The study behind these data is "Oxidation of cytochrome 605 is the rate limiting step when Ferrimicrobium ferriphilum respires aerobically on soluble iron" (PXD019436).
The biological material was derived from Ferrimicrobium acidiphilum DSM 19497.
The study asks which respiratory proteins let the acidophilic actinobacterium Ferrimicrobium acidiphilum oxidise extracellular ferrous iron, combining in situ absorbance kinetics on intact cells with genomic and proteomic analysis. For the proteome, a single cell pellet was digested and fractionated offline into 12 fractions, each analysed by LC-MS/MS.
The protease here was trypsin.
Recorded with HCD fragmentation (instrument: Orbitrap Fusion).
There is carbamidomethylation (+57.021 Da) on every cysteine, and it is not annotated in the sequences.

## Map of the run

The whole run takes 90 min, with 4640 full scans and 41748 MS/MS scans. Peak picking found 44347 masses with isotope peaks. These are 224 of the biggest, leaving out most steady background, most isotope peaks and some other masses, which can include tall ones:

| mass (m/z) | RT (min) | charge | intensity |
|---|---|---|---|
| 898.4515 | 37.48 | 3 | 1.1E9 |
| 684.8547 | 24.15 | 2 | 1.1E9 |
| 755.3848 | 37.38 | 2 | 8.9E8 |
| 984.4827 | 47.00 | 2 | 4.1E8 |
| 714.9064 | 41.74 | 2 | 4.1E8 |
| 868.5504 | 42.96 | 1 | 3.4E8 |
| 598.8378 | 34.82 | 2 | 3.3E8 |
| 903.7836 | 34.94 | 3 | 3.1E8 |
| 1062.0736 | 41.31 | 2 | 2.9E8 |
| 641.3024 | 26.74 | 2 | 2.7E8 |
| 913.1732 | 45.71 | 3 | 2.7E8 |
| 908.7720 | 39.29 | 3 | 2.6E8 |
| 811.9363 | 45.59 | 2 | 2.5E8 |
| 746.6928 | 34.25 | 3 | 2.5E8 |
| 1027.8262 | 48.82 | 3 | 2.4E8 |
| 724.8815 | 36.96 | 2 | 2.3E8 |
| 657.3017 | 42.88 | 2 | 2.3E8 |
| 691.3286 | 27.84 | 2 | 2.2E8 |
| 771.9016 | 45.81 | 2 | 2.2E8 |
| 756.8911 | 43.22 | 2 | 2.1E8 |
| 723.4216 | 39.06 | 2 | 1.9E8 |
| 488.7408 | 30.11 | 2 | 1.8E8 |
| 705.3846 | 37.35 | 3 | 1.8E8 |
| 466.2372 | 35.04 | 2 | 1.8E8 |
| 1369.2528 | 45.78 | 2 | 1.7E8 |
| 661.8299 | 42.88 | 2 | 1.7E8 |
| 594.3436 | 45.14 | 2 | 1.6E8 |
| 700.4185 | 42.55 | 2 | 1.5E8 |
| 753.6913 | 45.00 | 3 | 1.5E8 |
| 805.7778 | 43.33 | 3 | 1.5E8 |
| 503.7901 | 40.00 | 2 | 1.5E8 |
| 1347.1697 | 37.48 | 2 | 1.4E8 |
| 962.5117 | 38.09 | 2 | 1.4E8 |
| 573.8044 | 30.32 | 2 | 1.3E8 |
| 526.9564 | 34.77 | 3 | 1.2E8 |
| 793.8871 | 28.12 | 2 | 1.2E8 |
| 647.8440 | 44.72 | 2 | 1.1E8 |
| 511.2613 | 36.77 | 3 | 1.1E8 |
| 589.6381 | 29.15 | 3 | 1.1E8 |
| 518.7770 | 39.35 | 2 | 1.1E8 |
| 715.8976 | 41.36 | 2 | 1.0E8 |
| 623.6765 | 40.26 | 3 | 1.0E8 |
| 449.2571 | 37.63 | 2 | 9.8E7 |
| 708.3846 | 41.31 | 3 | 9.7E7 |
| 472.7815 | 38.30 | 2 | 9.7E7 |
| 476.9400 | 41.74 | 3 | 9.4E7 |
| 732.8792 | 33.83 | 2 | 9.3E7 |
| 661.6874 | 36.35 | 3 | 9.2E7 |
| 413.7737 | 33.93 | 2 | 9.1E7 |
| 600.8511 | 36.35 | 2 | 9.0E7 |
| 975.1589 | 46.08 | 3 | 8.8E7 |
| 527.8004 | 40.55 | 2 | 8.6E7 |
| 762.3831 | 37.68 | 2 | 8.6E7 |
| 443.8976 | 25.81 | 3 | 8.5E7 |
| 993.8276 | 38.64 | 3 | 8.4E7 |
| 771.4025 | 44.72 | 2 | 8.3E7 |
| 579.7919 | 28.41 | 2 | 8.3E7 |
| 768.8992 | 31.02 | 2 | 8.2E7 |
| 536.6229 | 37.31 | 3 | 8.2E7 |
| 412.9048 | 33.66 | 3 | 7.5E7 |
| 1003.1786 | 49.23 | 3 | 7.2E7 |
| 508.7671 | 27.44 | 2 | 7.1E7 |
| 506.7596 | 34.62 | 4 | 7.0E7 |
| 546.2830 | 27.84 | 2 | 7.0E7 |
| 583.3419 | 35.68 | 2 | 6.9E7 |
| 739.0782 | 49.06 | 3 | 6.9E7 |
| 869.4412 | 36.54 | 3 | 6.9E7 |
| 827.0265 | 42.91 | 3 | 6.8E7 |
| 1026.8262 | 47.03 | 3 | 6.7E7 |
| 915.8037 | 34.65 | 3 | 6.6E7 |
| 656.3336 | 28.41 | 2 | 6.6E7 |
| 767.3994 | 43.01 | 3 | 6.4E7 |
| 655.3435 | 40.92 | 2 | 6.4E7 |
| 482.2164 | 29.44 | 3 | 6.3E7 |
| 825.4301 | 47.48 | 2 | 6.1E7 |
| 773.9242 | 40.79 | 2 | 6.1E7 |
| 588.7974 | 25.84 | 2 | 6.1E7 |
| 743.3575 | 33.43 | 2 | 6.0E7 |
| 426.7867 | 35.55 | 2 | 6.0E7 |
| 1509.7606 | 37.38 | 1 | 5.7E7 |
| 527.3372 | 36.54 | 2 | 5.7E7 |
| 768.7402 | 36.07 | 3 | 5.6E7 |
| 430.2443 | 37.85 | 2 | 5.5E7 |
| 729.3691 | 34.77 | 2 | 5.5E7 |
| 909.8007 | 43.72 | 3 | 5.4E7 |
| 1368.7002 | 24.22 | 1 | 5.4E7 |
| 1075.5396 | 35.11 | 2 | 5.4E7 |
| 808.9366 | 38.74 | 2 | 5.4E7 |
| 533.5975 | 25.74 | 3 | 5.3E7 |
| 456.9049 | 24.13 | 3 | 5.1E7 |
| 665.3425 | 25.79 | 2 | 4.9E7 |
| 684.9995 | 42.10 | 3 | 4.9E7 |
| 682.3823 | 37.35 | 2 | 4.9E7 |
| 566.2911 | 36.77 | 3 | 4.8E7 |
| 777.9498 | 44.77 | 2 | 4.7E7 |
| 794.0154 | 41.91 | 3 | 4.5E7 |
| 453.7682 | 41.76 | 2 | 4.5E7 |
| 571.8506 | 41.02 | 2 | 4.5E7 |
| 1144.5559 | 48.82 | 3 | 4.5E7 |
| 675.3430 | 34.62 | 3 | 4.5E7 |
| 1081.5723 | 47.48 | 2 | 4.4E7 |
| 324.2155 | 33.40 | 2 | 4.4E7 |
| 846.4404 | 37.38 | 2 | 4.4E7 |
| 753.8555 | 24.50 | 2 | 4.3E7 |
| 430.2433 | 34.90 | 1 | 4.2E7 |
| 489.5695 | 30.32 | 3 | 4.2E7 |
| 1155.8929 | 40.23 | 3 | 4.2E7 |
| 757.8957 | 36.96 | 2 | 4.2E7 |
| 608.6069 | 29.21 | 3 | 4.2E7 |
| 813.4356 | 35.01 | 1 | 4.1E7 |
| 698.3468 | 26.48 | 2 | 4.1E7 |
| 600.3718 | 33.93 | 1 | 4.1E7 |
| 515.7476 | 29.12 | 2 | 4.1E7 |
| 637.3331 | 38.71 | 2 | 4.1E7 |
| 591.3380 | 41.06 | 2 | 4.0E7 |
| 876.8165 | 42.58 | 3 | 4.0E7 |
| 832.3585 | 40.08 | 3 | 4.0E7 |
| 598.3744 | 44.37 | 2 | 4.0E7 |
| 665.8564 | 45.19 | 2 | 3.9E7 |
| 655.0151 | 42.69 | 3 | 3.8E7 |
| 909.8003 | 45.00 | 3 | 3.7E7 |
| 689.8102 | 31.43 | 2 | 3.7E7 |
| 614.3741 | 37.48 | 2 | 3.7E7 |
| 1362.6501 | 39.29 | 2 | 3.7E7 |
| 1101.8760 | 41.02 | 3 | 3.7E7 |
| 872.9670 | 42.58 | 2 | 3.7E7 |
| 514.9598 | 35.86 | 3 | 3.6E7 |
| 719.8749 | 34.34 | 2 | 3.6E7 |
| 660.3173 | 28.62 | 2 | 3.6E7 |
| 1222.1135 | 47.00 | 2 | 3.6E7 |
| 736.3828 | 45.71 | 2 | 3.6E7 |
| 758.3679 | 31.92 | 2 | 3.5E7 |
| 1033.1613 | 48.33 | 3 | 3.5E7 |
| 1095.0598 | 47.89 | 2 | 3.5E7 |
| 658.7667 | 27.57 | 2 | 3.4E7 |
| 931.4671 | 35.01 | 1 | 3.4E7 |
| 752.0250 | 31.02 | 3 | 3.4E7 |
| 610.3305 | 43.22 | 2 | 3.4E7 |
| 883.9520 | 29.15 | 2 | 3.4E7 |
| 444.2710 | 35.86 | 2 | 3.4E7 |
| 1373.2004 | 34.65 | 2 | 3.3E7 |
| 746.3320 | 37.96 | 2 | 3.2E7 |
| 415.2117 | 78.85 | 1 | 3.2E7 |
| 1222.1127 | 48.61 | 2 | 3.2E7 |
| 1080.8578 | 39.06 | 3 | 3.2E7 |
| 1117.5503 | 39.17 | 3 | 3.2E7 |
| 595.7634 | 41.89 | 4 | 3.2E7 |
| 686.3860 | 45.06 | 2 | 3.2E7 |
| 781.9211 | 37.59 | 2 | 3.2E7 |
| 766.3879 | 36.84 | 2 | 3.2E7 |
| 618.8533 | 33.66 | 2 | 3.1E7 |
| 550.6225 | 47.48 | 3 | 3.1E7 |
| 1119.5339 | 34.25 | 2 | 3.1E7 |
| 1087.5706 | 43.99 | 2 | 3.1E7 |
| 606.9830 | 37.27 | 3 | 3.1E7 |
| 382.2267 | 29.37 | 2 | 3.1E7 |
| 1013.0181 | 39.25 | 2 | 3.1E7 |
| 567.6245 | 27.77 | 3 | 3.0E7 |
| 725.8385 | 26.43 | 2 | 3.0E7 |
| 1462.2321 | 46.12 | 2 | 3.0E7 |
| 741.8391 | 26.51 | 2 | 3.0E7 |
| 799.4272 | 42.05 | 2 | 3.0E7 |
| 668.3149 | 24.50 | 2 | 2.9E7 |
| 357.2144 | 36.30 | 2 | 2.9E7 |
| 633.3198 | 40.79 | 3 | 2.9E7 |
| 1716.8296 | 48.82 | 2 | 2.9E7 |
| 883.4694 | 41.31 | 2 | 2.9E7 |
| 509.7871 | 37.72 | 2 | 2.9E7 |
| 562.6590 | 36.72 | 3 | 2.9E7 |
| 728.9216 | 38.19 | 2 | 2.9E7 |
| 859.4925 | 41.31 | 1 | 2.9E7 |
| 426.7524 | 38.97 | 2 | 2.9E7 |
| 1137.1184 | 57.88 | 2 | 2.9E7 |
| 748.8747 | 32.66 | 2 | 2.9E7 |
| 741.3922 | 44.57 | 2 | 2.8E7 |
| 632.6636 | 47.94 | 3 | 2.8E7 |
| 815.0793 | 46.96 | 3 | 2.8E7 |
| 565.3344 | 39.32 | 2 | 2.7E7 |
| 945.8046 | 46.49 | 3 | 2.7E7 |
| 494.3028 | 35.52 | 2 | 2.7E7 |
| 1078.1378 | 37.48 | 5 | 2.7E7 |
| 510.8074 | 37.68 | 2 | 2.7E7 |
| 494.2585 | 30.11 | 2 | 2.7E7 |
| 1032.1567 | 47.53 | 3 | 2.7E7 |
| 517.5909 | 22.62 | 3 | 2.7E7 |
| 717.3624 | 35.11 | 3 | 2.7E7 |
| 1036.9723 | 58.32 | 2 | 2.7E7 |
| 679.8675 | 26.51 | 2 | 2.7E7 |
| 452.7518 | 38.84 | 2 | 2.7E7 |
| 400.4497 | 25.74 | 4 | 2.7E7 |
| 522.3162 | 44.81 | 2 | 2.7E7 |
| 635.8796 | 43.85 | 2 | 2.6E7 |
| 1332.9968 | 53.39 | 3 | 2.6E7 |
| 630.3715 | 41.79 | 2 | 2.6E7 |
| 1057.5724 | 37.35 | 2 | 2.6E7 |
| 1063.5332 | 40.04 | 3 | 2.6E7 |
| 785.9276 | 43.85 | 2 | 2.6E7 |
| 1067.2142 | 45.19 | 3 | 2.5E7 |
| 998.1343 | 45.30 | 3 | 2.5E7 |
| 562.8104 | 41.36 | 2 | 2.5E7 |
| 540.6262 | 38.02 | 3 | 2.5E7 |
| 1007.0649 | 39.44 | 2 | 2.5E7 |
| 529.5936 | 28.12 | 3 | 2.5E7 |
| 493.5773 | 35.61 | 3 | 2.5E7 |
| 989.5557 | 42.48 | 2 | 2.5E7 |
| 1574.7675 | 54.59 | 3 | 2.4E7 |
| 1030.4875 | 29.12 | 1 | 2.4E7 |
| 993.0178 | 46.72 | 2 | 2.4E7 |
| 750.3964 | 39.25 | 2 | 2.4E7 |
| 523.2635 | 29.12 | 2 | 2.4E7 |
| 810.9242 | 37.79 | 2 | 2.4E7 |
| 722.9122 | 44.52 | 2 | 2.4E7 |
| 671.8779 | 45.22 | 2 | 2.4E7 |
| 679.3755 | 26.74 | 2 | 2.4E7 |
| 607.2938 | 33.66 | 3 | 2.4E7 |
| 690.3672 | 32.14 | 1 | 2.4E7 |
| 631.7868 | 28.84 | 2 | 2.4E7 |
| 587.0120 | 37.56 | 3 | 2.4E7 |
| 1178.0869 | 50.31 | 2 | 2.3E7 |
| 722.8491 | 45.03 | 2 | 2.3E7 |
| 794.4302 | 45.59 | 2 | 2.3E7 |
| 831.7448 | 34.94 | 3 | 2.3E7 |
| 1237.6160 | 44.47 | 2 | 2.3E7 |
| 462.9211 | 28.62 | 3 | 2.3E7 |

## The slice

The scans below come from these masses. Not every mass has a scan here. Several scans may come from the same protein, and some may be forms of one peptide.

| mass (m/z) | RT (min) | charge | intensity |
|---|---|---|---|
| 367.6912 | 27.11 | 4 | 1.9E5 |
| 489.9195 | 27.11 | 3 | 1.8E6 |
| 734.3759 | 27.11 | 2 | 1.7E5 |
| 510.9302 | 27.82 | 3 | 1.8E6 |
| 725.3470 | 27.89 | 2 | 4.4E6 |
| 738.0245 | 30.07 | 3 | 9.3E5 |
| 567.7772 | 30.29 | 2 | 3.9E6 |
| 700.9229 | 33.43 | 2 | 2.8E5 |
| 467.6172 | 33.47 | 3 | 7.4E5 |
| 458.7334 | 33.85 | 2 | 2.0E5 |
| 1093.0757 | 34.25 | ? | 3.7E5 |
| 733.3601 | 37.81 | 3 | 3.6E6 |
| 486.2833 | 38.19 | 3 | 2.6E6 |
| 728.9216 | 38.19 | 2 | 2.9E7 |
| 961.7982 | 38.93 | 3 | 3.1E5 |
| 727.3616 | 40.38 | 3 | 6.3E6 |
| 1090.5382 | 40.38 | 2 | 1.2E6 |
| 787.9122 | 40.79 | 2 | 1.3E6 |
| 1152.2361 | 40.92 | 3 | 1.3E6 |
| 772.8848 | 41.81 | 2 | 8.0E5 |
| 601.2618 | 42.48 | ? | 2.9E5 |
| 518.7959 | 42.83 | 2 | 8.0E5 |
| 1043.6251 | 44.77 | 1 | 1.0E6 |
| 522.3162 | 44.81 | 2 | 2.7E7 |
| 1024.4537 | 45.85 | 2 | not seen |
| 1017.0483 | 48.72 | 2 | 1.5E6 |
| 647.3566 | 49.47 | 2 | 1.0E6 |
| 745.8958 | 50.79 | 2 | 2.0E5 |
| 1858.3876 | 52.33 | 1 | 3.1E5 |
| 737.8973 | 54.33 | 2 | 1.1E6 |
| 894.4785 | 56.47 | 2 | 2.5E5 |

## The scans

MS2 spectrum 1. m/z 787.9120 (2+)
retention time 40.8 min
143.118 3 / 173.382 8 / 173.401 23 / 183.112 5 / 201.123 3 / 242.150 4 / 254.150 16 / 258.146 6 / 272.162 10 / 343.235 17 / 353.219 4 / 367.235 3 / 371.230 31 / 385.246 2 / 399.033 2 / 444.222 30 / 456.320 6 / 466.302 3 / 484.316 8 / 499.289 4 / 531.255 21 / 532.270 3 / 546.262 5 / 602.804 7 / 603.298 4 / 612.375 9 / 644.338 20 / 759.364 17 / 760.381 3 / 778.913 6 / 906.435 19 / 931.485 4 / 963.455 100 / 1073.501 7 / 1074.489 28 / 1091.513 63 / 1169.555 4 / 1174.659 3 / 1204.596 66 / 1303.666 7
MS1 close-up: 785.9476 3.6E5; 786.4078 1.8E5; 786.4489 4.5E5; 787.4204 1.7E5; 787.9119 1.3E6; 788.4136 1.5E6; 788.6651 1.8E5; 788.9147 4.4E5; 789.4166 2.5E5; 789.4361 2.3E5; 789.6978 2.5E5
Peak annotations: 444.22 y4; 531.26 y5 +S; 644.34 y6 +L; 759.36 y7 +D; 906.44 y8 +F; 963.46 y9 +G; 1091.51 y10 +Q; 546.26 y10^2; 1204.60 y11 +L; 602.80 y11^2; 1303.67 y12 +V; 201.12 b2 +LS; 272.16 b3 +A; 371.23 b4 +V; 484.32 b5 +L; 612.38 b6 +Q; 931.49 b9 +GFD; 1073.50 y10-H2O; 1074.49 y10-NH3; 183.11 b2-H2O; 254.15 b3-H2O; 353.22 b4-H2O; 466.30 b5-H2O; 343.24 a4; 456.32 a5; 778.91 parent-H2O^2; 242.15 int(LQ); 258.15 int(SAV)
Ranked matches:
#1 LSAVLQGFDLSPGDR [0.99]

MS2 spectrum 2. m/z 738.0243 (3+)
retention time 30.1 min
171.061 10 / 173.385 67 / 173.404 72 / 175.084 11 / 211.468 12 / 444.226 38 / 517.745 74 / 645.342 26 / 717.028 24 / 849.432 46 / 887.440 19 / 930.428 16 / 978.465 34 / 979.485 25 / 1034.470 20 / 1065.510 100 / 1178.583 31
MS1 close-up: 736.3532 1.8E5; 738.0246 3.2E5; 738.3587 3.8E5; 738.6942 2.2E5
Peak annotations: 849.43 y8; 978.47 y9 +E; 1065.51 y10 +S; 1178.58 y11 +L; 645.34 b5; 887.44 b7 +NQ; 444.23 b7^2; 1034.47 b8 +M[+15.9949]; 517.75 b8^2
Ranked matches:
#1 M[+15.9949]RDLLNQM[+15.9949]LSESTGQTVEK [0.90]

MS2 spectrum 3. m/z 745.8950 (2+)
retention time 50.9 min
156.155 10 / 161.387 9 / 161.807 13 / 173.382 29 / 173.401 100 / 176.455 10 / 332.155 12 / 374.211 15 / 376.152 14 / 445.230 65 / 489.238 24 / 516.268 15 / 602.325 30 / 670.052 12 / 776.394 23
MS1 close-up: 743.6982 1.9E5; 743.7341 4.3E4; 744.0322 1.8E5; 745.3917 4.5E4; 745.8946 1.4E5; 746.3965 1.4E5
Peak annotations: 445.23 y4; 516.27 y5 +A; 776.39 y7 +PY; 374.21 b3 +ILM[+15.9949]; 602.33 b5 +LD; 376.15 int(M[+15.9949]LD); 489.24 int(LM[+15.9949]LD)
Ranked matches:
#1 ILM[+15.9949]LDIPYAPSEL [0.90]

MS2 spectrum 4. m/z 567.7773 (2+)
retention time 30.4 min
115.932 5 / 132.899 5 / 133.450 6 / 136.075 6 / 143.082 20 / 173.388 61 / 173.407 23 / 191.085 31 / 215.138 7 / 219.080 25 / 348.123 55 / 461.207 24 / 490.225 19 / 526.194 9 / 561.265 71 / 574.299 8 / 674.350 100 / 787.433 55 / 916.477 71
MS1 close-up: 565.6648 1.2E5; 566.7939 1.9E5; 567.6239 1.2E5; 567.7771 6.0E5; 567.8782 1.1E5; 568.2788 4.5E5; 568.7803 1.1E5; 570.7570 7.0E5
Peak annotations: 490.23 y4; 561.27 y5 +A; 674.35 y6 +I; 787.43 y7 +I; 916.48 y8 +E; 219.08 b2 +SM; 348.12 b3 +E; 461.21 b4 +I; 574.30 b5 +I; 191.09 a2
Ranked matches:
#1 SMEIIAEEGR [0.99]

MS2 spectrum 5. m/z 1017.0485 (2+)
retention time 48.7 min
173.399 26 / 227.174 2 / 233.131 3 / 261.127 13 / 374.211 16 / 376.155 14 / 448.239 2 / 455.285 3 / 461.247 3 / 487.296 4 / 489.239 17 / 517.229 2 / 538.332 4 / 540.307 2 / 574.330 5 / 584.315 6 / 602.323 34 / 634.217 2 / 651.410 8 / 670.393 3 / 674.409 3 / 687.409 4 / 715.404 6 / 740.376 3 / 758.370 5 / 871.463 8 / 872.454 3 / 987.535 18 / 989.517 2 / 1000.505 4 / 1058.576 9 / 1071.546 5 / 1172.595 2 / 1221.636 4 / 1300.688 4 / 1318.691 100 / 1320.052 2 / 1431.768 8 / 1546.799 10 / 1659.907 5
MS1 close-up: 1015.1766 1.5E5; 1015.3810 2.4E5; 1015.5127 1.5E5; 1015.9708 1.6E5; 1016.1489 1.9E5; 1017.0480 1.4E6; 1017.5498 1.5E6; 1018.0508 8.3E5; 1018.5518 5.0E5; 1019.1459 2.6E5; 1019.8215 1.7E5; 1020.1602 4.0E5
Relative to scan 3, the neutral mass is about 542.31 Da heavier. Shared peaks include that scan's b3 and b5. Moved by the same mass: that scan's y4 to 987.54 (y9 here), y5 to 1058.58 (y10 here), y7 to 1318.69 (y12 here).
Peak annotations: 448.24 y4; 674.41 y6 +LI; 987.54 y9 +PSE; 1058.58 y10 +A; 1221.64 y11 +Y; 1318.69 y12 +P; 1431.77 y13 +I; 1546.80 y14 +D; 1659.91 y15 +L; 227.17 b2 +IL; 374.21 b3 +M[+15.9949]; 487.30 b4 +L; 602.32 b5 +D; 715.40 b6 +I; 1300.69 y12-H2O; 584.32 b5-H2O; 651.41 b6-CH4SO; 574.33 a5; 687.41 a6; 233.13 int(LM[+15.9949]-CO); 261.13 int(LM[+15.9949]); 376.16 int(M[+15.9949]LD); 489.24 int(LM[+15.9949]LD); 540.31 int(PSELI)
Ranked matches:
#1 ILM[+15.9949]LDIPYAPSELIEATK [0.99]

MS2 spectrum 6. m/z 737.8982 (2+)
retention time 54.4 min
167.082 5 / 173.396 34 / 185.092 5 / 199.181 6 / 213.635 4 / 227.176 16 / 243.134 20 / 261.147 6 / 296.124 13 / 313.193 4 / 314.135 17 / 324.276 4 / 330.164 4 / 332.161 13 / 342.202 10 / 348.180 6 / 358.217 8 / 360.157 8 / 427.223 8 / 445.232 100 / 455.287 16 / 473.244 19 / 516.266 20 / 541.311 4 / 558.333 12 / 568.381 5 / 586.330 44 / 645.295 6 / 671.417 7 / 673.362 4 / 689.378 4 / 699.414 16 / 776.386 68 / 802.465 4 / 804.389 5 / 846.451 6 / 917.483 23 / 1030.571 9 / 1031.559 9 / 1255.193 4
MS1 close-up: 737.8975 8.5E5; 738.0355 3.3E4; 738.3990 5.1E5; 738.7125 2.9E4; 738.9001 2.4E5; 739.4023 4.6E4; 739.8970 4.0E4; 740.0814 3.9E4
Compared with scan 3, this peptide measures about 15.99 Da lighter. Recurring here: that scan's y4, y5 and y7. Shifted by that mass: that scan's b3 to 358.22, b5 to 586.33.
Peak annotations: 261.15 y2 +EL; 348.18 y3 +S; 445.23 y4 +P; 516.27 y5 +A; 776.39 y7 +PY; 227.18 b2 +IL; 358.22 b3 +M; 586.33 b5 +LD; 699.41 b6 +I; 1030.57 b9 +PYA; 243.13 y2-H2O; 330.16 y3-H2O; 427.22 y4-H2O; 199.18 a2; 558.33 a5; 671.42 a6; 167.08 int(PS-H2O); 185.09 int(PS); 296.12 int(PSE-H2O); 314.14 int(PSE); 332.16 int(PYA); 342.20 int(LDI); 360.16 int(MLD); 473.24 int(LMLD); 645.30 int(PYAPSE)
Ranked matches:
#1 ILMLDIPYAPSEL [0.98]

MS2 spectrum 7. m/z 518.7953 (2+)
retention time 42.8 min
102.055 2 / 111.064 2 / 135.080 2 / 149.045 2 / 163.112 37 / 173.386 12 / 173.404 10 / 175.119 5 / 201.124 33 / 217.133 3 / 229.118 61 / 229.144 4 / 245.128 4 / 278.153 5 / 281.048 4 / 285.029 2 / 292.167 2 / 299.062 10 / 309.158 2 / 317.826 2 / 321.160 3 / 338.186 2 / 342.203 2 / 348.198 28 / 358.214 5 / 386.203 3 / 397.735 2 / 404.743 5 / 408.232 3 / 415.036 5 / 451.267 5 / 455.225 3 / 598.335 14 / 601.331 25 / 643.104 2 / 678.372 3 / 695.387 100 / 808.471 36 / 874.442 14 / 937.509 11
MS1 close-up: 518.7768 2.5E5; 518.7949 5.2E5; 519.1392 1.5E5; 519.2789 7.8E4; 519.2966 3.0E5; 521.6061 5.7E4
Peak annotations: 175.12 y1 +R; 338.19 y2 +Y; 451.27 y3 +L; 598.34 y4 +F; 695.39 y5 +P; 348.20 y5^2; 808.47 y6 +L; 404.74 y6^2; 937.51 y7 +E; 229.12 b2 +VE; 342.20 b3 +L; 321.16 y2-NH3; 201.12 a2; 217.13 int(PF-CO); 245.13 int(PF); 358.21 int(LPF); 102.06 imm(E)
Ranked matches:
#1 VELPFLYR [0.99]

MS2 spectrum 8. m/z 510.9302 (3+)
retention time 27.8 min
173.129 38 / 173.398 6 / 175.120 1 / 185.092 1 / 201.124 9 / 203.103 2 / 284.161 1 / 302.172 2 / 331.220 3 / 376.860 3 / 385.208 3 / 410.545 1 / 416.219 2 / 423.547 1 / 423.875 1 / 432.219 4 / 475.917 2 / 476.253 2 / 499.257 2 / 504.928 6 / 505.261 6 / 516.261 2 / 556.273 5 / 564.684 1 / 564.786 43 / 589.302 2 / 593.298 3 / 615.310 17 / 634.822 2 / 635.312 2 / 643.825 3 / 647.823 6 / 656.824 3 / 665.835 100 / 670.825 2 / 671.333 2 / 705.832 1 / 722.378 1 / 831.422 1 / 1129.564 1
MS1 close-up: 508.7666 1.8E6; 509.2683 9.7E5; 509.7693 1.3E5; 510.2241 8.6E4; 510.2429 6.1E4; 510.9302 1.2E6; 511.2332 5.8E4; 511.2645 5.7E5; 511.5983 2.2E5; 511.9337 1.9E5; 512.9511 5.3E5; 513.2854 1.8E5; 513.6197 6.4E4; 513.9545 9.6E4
Peak annotations: 175.12 y1 +R; 331.22 y2 +R; 589.30 y4 +EE; 416.22 y6^2 +IE; 516.26 y8^2 +AE; 564.79 y9^2 +P; 615.31 y10^2 +T; 410.55 y10^3; 665.84 y11^2 +T; 722.38 y12^2 +L; 201.12 b2 +SL; 302.17 b3 +T; 556.27 y9-NH3^2; 656.82 y11-H2O^2; 284.16 b3-H2O; 385.21 b4-H2O; 173.13 a2; 504.93 parent-H2O^3; 185.09 int(TT-H2O); 203.10 int(TT); 505.26 parent-H2O^3 iso1
Ranked matches:
#1 SLTTPAEIEEERR [0.99]

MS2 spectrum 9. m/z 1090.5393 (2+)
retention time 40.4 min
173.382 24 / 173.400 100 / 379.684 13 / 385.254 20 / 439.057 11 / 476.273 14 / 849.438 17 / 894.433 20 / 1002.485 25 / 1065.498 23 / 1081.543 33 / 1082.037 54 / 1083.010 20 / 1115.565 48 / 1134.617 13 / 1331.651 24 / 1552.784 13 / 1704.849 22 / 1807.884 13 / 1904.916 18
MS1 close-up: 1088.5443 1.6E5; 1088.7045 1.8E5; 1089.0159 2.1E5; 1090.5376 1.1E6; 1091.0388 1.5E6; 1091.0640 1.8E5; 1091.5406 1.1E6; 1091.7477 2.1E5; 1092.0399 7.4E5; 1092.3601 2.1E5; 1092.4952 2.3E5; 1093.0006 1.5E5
Relative to scan 2, the neutral mass is about 31.99 Da lighter. The peaks in common include that scan's y8 and y10. Moved by the same mass: scan 2's b8 to 1002.49.
Peak annotations: 476.27 y4; 849.44 y8; 1065.50 y10 +SE; 1002.49 b8; 1115.57 b9 +L; 1331.65 b11 +SE; 1904.92 b17; 894.43 b16-H2O^2; 1081.54 parent-H2O^2; 1082.04 parent-NH3^2
Ranked matches:
#1 MRDLLNQMLSESTGQTVEK [0.90]

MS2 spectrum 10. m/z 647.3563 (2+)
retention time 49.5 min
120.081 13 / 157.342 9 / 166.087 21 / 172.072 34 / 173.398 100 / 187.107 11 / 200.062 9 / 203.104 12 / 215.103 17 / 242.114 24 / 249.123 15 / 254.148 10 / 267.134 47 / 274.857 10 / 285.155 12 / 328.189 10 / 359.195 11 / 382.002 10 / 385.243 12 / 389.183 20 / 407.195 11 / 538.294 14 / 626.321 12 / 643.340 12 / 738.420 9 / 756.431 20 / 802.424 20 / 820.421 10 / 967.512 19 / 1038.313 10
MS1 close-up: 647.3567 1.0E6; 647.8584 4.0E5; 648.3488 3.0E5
Peak annotations: 166.09 y1 +F; 267.13 y2 +T; 538.29 y5 +IGT; 172.07 b2 +GN; 285.16 b3 +I; 643.34 b7; 756.43 b8 +L; 249.12 y2-H2O; 407.20 y4-H2O; 626.32 b7-NH3; 738.42 b8-H2O; 203.10 int(TT); 359.20 int(SSLA); 385.24 int(SLAL); 120.08 imm(F)
Ranked matches:
#1 GNISSLALIGTTF [0.99]

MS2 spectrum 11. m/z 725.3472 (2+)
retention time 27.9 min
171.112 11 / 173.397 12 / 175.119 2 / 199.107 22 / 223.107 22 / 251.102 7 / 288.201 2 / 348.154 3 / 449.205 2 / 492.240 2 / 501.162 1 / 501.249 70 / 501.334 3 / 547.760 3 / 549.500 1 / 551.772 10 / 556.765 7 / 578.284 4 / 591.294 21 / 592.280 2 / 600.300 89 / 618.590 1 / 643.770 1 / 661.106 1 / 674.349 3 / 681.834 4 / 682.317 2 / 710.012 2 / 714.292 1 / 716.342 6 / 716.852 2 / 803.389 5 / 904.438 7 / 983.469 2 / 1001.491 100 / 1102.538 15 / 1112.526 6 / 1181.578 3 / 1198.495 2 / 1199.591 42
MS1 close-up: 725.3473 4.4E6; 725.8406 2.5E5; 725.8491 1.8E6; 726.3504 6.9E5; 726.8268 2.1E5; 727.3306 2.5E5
Peak annotations: 175.12 y1 +R; 288.20 y2 +L; 674.35 y5 +EQE; 803.39 y6 +E; 904.44 y7 +T; 1001.49 y8 +P; 501.25 y8^2; 1102.54 y9 +T; 551.77 y9^2; 1199.59 y10 +P; 600.30 y10^2; 681.83 y11^2 +Y; 251.10 b2 +SY; 348.15 b3 +P; 449.21 b4 +T; 492.24 y8-H2O^2; 1181.58 y10-H2O; 591.29 y10-H2O^2; 223.11 a2; 716.34 parent-H2O^2; 171.11 int(PT-CO); 199.11 int(PT); 714.29 int(PTEEQE)
Ranked matches:
#1 SYPTPTEEQELR [0.99]

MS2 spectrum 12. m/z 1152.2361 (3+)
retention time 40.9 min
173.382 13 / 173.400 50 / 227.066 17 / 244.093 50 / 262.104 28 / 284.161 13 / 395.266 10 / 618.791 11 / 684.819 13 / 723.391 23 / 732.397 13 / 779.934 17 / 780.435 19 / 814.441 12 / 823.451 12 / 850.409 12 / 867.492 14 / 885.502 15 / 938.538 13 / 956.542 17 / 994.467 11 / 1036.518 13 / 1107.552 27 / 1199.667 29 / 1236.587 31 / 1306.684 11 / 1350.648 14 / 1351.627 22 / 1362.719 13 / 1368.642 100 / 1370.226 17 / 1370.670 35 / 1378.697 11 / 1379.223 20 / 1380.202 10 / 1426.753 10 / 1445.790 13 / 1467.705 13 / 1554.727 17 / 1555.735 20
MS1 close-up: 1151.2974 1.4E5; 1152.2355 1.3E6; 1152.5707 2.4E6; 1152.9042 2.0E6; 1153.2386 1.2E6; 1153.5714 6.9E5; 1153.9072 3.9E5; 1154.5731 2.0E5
Peak annotations: no ion series assigned
Ranked matches: unknown

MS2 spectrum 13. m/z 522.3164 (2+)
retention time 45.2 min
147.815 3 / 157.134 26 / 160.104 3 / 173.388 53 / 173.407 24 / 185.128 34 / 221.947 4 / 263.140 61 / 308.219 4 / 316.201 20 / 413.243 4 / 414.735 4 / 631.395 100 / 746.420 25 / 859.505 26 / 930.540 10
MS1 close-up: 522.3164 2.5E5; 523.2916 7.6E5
Peak annotations: 631.40 y5; 316.20 y5^2; 746.42 y6 +D; 859.51 y7 +L; 930.54 y8 +A; 185.13 b2 +LA; 413.24 b4 +LD; 157.13 a2
Ranked matches:
#1 LALDPFVLR [0.99]

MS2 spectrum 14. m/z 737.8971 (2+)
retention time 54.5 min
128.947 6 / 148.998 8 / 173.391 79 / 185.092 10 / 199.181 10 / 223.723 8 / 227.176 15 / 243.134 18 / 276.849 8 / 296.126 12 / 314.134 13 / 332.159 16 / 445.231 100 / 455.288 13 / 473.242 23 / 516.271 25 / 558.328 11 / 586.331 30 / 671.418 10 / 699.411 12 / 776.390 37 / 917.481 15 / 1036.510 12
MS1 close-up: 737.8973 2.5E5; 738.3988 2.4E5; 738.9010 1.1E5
Same precursor as scan 6 and at about the same time. Shared peaks include that scan's b2, b5, b6, y4, y5 and y7.
Peak annotations: 445.23 y4; 516.27 y5 +A; 776.39 y7 +PY; 227.18 b2 +IL; 586.33 b5 +MLD; 699.41 b6 +I; 243.13 y2-H2O; 199.18 a2; 671.42 a6; 185.09 int(PS); 296.13 int(PSE-H2O); 314.13 int(PSE); 332.16 int(PYA); 473.24 int(LMLD)
Ranked matches:
#1 ILMLDIPYAPSEL [0.90]

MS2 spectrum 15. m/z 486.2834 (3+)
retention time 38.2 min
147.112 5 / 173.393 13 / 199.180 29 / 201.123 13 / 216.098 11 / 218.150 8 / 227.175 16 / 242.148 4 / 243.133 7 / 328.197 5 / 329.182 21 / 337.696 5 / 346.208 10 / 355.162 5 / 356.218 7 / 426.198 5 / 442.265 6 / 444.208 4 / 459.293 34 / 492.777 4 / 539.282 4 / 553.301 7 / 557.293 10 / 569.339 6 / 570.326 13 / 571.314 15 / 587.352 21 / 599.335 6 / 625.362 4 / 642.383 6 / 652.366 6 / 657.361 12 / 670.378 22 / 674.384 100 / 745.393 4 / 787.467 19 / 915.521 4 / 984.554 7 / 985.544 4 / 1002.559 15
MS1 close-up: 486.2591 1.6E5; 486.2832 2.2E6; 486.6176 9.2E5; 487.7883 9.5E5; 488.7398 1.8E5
Peak annotations: 147.11 y1 +K; 218.15 y2 +A; 346.21 y3 +Q; 459.29 y4 +L; 587.35 y5 +Q; 674.38 y6 +S; 337.70 y6^2; 787.47 y7 +L; 915.52 y9 +GA; 1002.56 y10 +S; 227.18 b2 +LL; 356.22 b3 +E; 599.34 b6 +VSG; 670.38 b7 +A; 201.12 y2-NH3; 328.20 y3-H2O; 329.18 y3-NH3; 442.27 y4-NH3; 570.33 y5-NH3; 657.36 y6-NH3; 984.55 y10-H2O; 492.78 y10-H2O^2; 652.37 b7-H2O; 199.18 a2; 642.38 a7; 216.10 int(SQ); 242.15 int(QL); 243.13 int(LE)
Ranked matches:
#1 LLEVSGALSQLQAK [0.99]

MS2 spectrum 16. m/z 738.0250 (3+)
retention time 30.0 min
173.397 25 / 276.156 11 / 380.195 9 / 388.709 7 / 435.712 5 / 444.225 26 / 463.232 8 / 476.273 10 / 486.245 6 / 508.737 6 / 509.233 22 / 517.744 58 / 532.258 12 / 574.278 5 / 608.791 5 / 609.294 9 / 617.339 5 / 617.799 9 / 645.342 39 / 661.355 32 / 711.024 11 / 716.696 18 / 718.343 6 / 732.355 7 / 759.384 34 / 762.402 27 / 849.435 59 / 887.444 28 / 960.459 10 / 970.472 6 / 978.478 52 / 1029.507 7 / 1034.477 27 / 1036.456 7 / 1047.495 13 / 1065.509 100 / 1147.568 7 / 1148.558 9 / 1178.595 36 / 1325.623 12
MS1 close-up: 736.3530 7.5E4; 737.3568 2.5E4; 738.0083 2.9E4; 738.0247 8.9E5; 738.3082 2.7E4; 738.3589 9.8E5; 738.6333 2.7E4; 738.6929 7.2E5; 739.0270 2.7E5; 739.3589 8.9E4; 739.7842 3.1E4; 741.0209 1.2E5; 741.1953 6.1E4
The same precursor as scan 2 and at about the same time. Recurring here: scan 2's b7, b7^2, b8, b8^2, y8, y9, y10 and y11.
Peak annotations: 276.16 y2 +EK; 476.27 y4 +TV; 661.36 y6 +GQ; 762.40 y7 +T; 849.44 y8 +S; 978.48 y9 +E; 1065.51 y10 +S; 1178.60 y11 +L; 1325.62 y12 +M[+15.9949]; 532.26 b4; 645.34 b5 +L; 759.38 b6 +N; 380.20 b6^2; 887.44 b7 +Q; 444.23 b7^2; 1034.48 b8 +M[+15.9949]; 517.74 b8^2; 1147.57 b9 +L; 617.80 b10^2 +S; 960.46 y9-H2O; 1047.50 y10-H2O; 718.34 y13-H2O^2; 435.71 b7-NH3^2; 508.74 b8-H2O^2; 509.23 b8-NH3^2; 608.79 b10-H2O^2; 609.29 b10-NH3^2; 716.70 parent-CH4SO^3; 732.36 parent-NH3^3
Ranked matches:
#1 M[+15.9949]RDLLNQM[+15.9949]LSESTGQTVEK [0.99]

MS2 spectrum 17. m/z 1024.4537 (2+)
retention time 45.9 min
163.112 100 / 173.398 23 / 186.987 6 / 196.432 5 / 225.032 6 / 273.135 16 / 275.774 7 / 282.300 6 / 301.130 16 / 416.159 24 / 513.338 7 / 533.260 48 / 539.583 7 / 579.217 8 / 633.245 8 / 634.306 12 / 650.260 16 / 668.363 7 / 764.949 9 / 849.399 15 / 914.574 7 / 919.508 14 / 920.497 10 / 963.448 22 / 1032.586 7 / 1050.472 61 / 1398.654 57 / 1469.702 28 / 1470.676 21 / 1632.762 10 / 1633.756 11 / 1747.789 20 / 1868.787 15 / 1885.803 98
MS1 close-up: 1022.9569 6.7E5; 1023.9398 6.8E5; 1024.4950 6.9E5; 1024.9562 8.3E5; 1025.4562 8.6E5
Peak annotations: no ion series assigned
Ranked matches: no confident match

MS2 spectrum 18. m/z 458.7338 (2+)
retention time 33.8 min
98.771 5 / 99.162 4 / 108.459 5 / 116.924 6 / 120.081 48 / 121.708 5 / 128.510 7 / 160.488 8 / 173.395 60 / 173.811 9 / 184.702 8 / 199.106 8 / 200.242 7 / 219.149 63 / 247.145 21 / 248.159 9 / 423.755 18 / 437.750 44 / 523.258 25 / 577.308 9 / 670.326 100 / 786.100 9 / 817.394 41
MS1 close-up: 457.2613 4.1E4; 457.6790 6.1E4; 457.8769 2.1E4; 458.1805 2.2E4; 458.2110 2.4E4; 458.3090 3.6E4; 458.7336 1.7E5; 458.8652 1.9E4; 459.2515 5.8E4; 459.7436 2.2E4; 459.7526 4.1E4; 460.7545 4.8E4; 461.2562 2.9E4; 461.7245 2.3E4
Peak annotations: 248.16 y2 +TK; 523.26 y5 +GSM; 670.33 y6 +F; 817.39 y7 +F; 247.15 b2 +VF; 219.15 a2; 120.08 imm(F)
Ranked matches:
#1 VFFGSMTK [0.99]

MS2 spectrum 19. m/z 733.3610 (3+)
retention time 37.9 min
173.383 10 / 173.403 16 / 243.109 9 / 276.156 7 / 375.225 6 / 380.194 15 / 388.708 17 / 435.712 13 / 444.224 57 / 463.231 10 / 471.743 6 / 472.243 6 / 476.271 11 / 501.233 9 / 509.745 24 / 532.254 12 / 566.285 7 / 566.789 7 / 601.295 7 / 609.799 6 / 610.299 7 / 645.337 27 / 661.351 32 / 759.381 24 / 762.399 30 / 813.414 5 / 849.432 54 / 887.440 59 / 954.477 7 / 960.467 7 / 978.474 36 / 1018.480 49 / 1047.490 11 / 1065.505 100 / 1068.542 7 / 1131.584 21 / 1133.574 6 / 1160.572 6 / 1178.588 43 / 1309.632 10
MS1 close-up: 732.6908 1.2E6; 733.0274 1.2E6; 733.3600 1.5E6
Peak annotations: 276.16 y2 +EK; 375.23 y3 +V; 476.27 y4 +T; 661.35 y6 +GQ; 762.40 y7 +T; 849.43 y8 +S; 978.47 y9 +E; 1065.51 y10 +S; 1178.59 y11 +L; 1309.63 y12 +M; 532.25 b4; 645.34 b5 +L; 759.38 b6 +N; 380.19 b6^2; 887.44 b7 +Q; 444.22 b7^2; 1018.48 b8 +M; 509.75 b8^2; 566.29 b9^2 +L; 609.80 b10^2 +S; 960.47 y9-H2O; 1047.49 y10-H2O; 1160.57 y11-H2O; 435.71 b7-NH3^2; 954.48 b8-CH4SO; 501.23 b8-NH3^2; 243.11 int(NQ); 566.79 b9^2 iso1; 610.30 b10^2 iso1
Ranked matches:
#1 M[+15.9949]RDLLNQMLSESTGQTVEK isolated at M+2 [0.99]

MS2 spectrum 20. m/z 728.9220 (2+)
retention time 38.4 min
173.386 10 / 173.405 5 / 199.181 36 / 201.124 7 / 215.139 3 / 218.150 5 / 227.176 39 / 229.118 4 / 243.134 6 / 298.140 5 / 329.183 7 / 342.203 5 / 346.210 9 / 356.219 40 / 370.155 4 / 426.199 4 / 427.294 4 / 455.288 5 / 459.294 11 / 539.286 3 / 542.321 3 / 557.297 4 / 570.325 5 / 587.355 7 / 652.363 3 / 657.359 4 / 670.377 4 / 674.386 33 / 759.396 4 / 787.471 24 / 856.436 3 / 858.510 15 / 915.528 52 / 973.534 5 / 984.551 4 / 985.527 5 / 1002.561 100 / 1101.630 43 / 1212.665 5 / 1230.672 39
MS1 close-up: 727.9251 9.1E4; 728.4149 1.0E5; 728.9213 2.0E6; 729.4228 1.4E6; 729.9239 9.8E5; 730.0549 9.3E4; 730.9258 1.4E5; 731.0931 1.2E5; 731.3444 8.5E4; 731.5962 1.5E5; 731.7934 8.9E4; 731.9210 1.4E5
Same neutral mass as scan 15, at another charge and at about the same time. Recurring here: that scan's y2, y3, y4, y5, y6, y7, y9 and y10.
Peak annotations: 218.15 y2 +AK; 346.21 y3 +Q; 459.29 y4 +L; 587.36 y5 +Q; 674.39 y6 +S; 787.47 y7 +L; 858.51 y8 +A; 915.53 y9 +G; 1002.56 y10 +S; 1101.63 y11 +V; 1230.67 y12 +E; 227.18 b2 +LL; 356.22 b3 +E; 455.29 b4 +V; 542.32 b5 +S; 670.38 b7 +GA; 201.12 y2-NH3; 329.18 y3-NH3; 570.33 y5-NH3; 657.36 y6-NH3; 984.55 y10-H2O; 985.53 y10-NH3; 1212.67 y12-H2O; 652.36 b7-H2O; 199.18 a2; 427.29 a4; 215.14 int(LE-CO); 229.12 int(EV); 243.13 int(LE); 342.20 int(LEV)
Ranked matches:
#1 LLEVSGALSQLQAK [0.99]

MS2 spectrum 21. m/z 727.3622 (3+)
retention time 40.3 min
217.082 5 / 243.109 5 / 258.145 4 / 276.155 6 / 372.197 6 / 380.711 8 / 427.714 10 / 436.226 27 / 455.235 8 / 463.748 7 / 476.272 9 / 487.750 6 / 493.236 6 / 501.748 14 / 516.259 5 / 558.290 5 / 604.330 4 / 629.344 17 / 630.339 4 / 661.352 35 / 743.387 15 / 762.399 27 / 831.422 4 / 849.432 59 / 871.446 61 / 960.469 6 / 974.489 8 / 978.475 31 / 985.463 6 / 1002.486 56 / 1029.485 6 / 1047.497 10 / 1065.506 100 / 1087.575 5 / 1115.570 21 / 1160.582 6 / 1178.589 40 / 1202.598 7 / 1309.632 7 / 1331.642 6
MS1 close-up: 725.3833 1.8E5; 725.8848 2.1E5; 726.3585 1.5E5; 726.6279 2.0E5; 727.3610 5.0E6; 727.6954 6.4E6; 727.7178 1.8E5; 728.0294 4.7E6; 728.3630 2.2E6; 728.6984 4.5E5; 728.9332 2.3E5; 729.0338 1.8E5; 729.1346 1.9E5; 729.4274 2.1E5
The same neutral mass as scan 9, at another charge and at about the same time. Recurring here: scan 9's b8, b9, b11, y4, y8 and y10.
Peak annotations: 276.16 y2 +EK; 476.27 y4 +TV; 604.33 y5 +Q; 661.35 y6 +G; 762.40 y7 +T; 849.43 y8 +S; 978.48 y9 +E; 1065.51 y10 +S; 1178.59 y11 +L; 1309.63 y12 +M; 516.26 b4; 629.34 b5 +L; 743.39 b6 +N; 372.20 b6^2; 871.45 b7 +Q; 436.23 b7^2; 1002.49 b8 +M; 501.75 b8^2; 1115.57 b9 +L; 558.29 b9^2; 1202.60 b10 +S; 1331.64 b11 +E; 258.15 y2-H2O; 831.42 y8-H2O; 960.47 y9-H2O; 1047.50 y10-H2O; 1160.58 y11-H2O; 427.71 b7-NH3^2; 985.46 b8-NH3; 493.24 b8-NH3^2; 974.49 a8; 1087.58 a9; 217.08 int(SE); 243.11 int(NQ)
Ranked matches:
#1 MRDLLNQMLSESTGQTVEK [0.99]

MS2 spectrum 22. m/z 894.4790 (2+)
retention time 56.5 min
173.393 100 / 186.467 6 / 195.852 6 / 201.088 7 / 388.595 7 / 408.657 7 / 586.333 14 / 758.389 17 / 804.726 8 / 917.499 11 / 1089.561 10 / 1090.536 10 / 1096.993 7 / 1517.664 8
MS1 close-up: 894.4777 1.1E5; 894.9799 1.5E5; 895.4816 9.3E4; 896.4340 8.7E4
Compared with scan 6, this peptide measures about 313.16 Da heavier. The peaks in common include that scan's b5. Shifted by that mass: that scan's y4 to 758.39 (y7 here), y7 to 1089.56 (y10 here).
Peak annotations: 758.39 y7; 1089.56 y10 +PYA; 586.33 b5; 201.09 y2-H2O
Ranked matches:
#1 ILMLDIPYAPSELIEA [0.60]

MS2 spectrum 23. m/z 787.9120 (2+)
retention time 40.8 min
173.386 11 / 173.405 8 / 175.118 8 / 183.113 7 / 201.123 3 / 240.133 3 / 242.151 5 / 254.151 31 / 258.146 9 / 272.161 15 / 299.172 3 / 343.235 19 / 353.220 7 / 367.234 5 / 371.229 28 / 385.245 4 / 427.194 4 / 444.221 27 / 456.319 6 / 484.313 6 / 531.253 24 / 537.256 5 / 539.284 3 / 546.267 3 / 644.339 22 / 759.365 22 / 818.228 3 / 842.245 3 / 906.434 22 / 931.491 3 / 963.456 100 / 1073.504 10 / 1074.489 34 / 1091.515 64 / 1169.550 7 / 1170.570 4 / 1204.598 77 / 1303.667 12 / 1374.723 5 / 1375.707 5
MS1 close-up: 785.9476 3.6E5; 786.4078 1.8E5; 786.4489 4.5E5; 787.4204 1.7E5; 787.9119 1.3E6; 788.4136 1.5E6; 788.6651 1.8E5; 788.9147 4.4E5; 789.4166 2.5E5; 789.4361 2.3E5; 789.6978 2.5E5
The same precursor as scan 1 and at about the same time. The peaks in common include that scan's y5, y6, y7, y8, y9, y10, y11 and y12.
Peak annotations: 175.12 y1 +R; 444.22 y4 +PGD; 531.25 y5 +S; 644.34 y6 +L; 759.37 y7 +D; 906.43 y8 +F; 963.46 y9 +G; 1091.52 y10 +Q; 1204.60 y11 +L; 1303.67 y12 +V; 201.12 b2 +LS; 272.16 b3 +A; 371.23 b4 +V; 484.31 b5 +L; 931.49 b9; 427.19 y4-NH3; 1073.50 y10-H2O; 1074.49 y10-NH3; 537.26 y10-H2O^2; 183.11 b2-H2O; 254.15 b3-H2O; 353.22 b4-H2O; 343.24 a4; 456.32 a5; 240.13 int(SAV-H2O); 242.15 int(LQ); 258.15 int(SAV); 299.17 int(LQG)
Ranked matches:
#1 LSAVLQGFDLSPGDR [0.99]

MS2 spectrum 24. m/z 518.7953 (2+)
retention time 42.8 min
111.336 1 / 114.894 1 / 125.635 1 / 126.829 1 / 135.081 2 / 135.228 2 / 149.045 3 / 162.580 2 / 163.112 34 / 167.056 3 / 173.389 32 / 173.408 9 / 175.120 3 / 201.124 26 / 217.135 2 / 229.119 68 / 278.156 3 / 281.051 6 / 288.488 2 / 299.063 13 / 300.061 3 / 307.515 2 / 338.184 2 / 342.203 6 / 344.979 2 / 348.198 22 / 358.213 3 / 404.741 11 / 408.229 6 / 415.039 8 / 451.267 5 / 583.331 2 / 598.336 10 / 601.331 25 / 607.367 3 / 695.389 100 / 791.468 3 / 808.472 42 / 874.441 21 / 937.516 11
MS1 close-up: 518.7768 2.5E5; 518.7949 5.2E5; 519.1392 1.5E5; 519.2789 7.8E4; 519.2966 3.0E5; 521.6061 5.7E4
Same precursor as scan 7 and at about the same time. Shared peaks include that scan's y2, y3, y4, y5, y5^2, y6, y6^2 and y7.
Peak annotations: 175.12 y1 +R; 338.18 y2 +Y; 451.27 y3 +L; 598.34 y4 +F; 695.39 y5 +P; 348.20 y5^2; 808.47 y6 +L; 404.74 y6^2; 937.52 y7 +E; 229.12 b2 +VE; 342.20 b3 +L; 201.12 a2; 358.21 int(LPF)
Ranked matches:
#1 VELPFLYR [0.99]

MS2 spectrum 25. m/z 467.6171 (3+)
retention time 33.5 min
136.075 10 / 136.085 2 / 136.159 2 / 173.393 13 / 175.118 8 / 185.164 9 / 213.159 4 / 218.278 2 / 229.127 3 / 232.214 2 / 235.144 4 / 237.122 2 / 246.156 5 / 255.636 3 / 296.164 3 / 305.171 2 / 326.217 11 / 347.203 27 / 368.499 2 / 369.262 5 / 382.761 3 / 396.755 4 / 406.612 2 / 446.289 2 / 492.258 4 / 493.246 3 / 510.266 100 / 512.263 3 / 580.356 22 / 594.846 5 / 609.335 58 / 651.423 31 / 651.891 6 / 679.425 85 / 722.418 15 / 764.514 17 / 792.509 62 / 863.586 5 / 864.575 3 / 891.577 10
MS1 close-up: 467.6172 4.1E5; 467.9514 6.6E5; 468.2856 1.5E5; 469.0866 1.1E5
Peak annotations: 175.12 y1 +R; 246.16 y2 +A; 347.20 y3 +T; 510.27 y4 +Y; 255.64 y4^2; 609.34 y5 +V; 305.17 y5^2; 722.42 y6 +L; 594.85 y11^2; 213.16 b2 +VL; 369.26 b3 +R; 580.36 b6 +PGG; 679.43 b7 +V; 792.51 b8 +L; 396.76 b8^2; 891.58 b9 +V; 446.29 b9^2; 229.13 y2-NH3; 492.26 y4-H2O; 296.16 y5-H2O^2; 185.16 a2; 764.51 a8; 863.59 a9; 136.08 imm(Y)
Ranked matches:
#1 VLRPGGVLVYTAR [0.99]

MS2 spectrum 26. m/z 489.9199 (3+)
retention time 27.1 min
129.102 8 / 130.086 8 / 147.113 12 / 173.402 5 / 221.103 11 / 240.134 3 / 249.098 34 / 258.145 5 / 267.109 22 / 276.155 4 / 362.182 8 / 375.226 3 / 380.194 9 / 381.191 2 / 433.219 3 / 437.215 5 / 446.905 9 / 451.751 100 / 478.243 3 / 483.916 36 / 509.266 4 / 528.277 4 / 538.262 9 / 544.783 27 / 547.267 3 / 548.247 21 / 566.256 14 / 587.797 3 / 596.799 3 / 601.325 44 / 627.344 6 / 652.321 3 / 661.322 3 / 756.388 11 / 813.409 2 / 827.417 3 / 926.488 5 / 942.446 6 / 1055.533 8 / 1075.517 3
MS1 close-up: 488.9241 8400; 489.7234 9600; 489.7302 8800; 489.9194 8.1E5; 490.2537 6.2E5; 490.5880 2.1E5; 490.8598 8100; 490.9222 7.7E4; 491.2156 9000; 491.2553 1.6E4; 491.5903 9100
Peak annotations: 147.11 y1 +K; 276.16 y2 +E; 375.23 y3 +V; 451.75 y7^2; 509.27 y8^2 +N[+0.9840]; 544.78 y9^2 +A; 601.33 y10^2 +I; 446.91 y11^3 +H; 267.11 b2 +EH; 380.19 b3 +I; 566.26 b5 +AN[+0.9840]; 547.27 b9^2; 596.80 b10^2 +V; 661.32 b11^2 +E; 129.10 y1-H2O; 130.09 y1-NH3; 258.15 y2-H2O; 249.10 b2-H2O; 362.18 b3-H2O; 433.22 b4-H2O; 548.25 b5-H2O; 1075.52 b9-H2O; 538.26 b9-H2O^2; 587.80 b10-H2O^2; 652.32 b11-H2O^2; 483.92 parent-H2O^3; 437.22 int(HIAN[+0.9840]); 528.28 int(LREE)
Ranked matches:
#1 EHIAN[+0.9840]LREEVEK [0.99]

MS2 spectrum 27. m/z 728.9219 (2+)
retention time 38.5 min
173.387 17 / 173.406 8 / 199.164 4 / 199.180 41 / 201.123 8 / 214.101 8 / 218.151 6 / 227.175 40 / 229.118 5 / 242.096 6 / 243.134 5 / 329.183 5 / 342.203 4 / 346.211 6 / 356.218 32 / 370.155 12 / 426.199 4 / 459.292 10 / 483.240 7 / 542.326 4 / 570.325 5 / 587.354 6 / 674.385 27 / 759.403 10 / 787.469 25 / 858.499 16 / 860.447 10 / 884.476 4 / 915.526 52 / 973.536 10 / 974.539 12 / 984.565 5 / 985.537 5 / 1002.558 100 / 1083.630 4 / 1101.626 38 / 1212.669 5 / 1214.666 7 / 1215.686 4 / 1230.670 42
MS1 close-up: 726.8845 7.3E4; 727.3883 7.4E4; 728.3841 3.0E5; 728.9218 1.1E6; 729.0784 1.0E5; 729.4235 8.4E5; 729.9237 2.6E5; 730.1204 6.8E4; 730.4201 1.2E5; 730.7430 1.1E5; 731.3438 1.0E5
The same precursor as scan 20 and at about the same time. Recurring here: scan 20's y5, y6, y7, y8, y9, y10, y11 and y12.
Peak annotations: 218.15 y2 +AK; 346.21 y3 +Q; 459.29 y4 +L; 587.35 y5 +Q; 674.39 y6 +S; 787.47 y7 +L; 858.50 y8 +A; 915.53 y9 +G; 1002.56 y10 +S; 1101.63 y11 +V; 1230.67 y12 +E; 227.18 b2 +LL; 356.22 b3 +E; 201.12 y2-NH3; 329.18 y3-NH3; 570.33 y5-NH3; 985.54 y10-NH3; 1212.67 y12-H2O; 199.18 a2; 229.12 int(EV); 243.13 int(LE); 342.20 int(LEV)
Ranked matches:
#1 LLEVSGALSQLQAK [0.99]

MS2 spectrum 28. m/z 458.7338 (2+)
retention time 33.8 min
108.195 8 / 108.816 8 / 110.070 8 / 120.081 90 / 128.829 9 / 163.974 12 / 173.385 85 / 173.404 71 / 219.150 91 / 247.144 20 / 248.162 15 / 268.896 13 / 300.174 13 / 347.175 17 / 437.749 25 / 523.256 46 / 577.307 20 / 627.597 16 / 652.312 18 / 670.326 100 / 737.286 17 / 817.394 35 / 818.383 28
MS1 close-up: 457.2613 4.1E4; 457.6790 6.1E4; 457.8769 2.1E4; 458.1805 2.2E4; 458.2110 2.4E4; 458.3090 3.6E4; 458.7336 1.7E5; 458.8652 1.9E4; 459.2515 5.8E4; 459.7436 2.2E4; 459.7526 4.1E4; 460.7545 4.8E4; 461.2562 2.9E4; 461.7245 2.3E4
Same precursor as scan 18 and at about the same time. Recurring here: that scan's b2, y2, y5, y6 and y7.
Peak annotations: 248.16 y2 +TK; 523.26 y5 +GSM; 670.33 y6 +F; 817.39 y7 +F; 247.14 b2 +VF; 652.31 y6-H2O; 219.15 a2; 120.08 imm(F)
Ranked matches:
#1 VFFGSMTK [0.99]

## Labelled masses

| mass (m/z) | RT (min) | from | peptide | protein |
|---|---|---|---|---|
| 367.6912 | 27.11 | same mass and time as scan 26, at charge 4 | EHIAN[+0.9840]LREEVEK | mpa |
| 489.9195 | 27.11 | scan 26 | EHIAN[+0.9840]LREEVEK | mpa |
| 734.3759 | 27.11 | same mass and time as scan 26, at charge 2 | EHIAN[+0.9840]LREEVEK | mpa |
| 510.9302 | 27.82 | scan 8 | SLTTPAEIEEERR | pcrA |
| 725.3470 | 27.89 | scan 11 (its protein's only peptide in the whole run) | SYPTPTEEQELR | epsJ (rests on one peptide) |
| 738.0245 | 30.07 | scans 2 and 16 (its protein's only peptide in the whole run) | M[+15.9949]RDLLNQM[+15.9949]LSESTGQTVEK | clpP (rests on one peptide) |
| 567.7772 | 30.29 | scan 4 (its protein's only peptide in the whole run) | SMEIIAEEGR | ribBA (rests on one peptide) |
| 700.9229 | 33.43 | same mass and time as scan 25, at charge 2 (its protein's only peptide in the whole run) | VLRPGGVLVYTAR | Glycine/sarcosine N-methyltransferase (A0A0D8FTR3) (rests on one peptide) |
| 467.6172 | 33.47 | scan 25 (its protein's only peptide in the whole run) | VLRPGGVLVYTAR | Glycine/sarcosine N-methyltransferase (A0A0D8FTR3) (rests on one peptide) |
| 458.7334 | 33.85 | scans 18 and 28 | VFFGSMTK | pcrA |
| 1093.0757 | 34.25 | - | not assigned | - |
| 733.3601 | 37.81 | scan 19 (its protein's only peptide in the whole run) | M[+15.9949]RDLLNQMLSESTGQTVEK isolated at M+2 | clpP (rests on one peptide) |
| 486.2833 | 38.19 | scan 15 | LLEVSGALSQLQAK | mpa |
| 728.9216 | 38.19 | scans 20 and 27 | LLEVSGALSQLQAK | mpa |
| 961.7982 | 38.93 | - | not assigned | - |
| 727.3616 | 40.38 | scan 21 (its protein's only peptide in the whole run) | MRDLLNQMLSESTGQTVEK | clpP (rests on one peptide) |
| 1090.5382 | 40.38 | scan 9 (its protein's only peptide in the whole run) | MRDLLNQMLSESTGQTVEK | clpP (rests on one peptide) |
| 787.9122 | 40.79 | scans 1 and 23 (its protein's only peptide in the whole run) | LSAVLQGFDLSPGDR | lcfB3 (rests on one peptide) |
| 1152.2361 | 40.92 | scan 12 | not assigned | - |
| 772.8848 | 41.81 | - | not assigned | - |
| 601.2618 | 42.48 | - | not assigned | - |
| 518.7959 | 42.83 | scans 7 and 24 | VELPFLYR | mpa |
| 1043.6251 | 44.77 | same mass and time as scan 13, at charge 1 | LALDPFVLR | Glycosyltransferase RgtA/B/C/D-like domain-containing protein (A0A0D8FUW1) |
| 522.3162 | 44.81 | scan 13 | LALDPFVLR | Glycosyltransferase RgtA/B/C/D-like domain-containing protein (A0A0D8FUW1) |
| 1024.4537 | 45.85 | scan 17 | not assigned | - |
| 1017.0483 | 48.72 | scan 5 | ILM[+15.9949]LDIPYAPSELIEATK | ilvE2 |
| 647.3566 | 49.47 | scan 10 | GNISSLALIGTTF | Glycosyltransferase RgtA/B/C/D-like domain-containing protein (A0A0D8FUW1) |
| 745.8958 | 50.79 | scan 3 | ILM[+15.9949]LDIPYAPSEL | ilvE2 |
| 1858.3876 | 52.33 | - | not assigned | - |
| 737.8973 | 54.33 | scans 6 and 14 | ILMLDIPYAPSEL | ilvE2 |
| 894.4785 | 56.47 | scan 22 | ILMLDIPYAPSELIEA (uncertain) | ilvE2, if the peptide is right |

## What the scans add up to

- Scans 3, 5, 6 and 14: 2 peptides of Branched-chain-amino-acid aminotransferase (ilvE2, A0A0D8FYL4). These scans cover residues 67-84 of its 308 residues. Scan 22 may belong here too.
- Scans 7, 15, 20, 24, 26 and 27: 3 peptides of AAA ATPase forming ring-shaped complexes (mpa, A0A0D8FXC0). These scans cover residues 48-61, 74-85 and 243-250 of its 582 residues.
- Scans 8, 18 and 28: 2 peptides of ATP-dependent DNA helicase UvrD1 (pcrA, A0A0D8FX22). These scans cover residues 580-592 and 702-709 of its 713 residues.
- Scans 10 and 13: 2 peptides of Glycosyltransferase RgtA/B/C/D-like domain-containing protein (FEAC_15060, A0A0D8FUW1). These scans cover residues 56-68 and 94-102 of its 403 residues.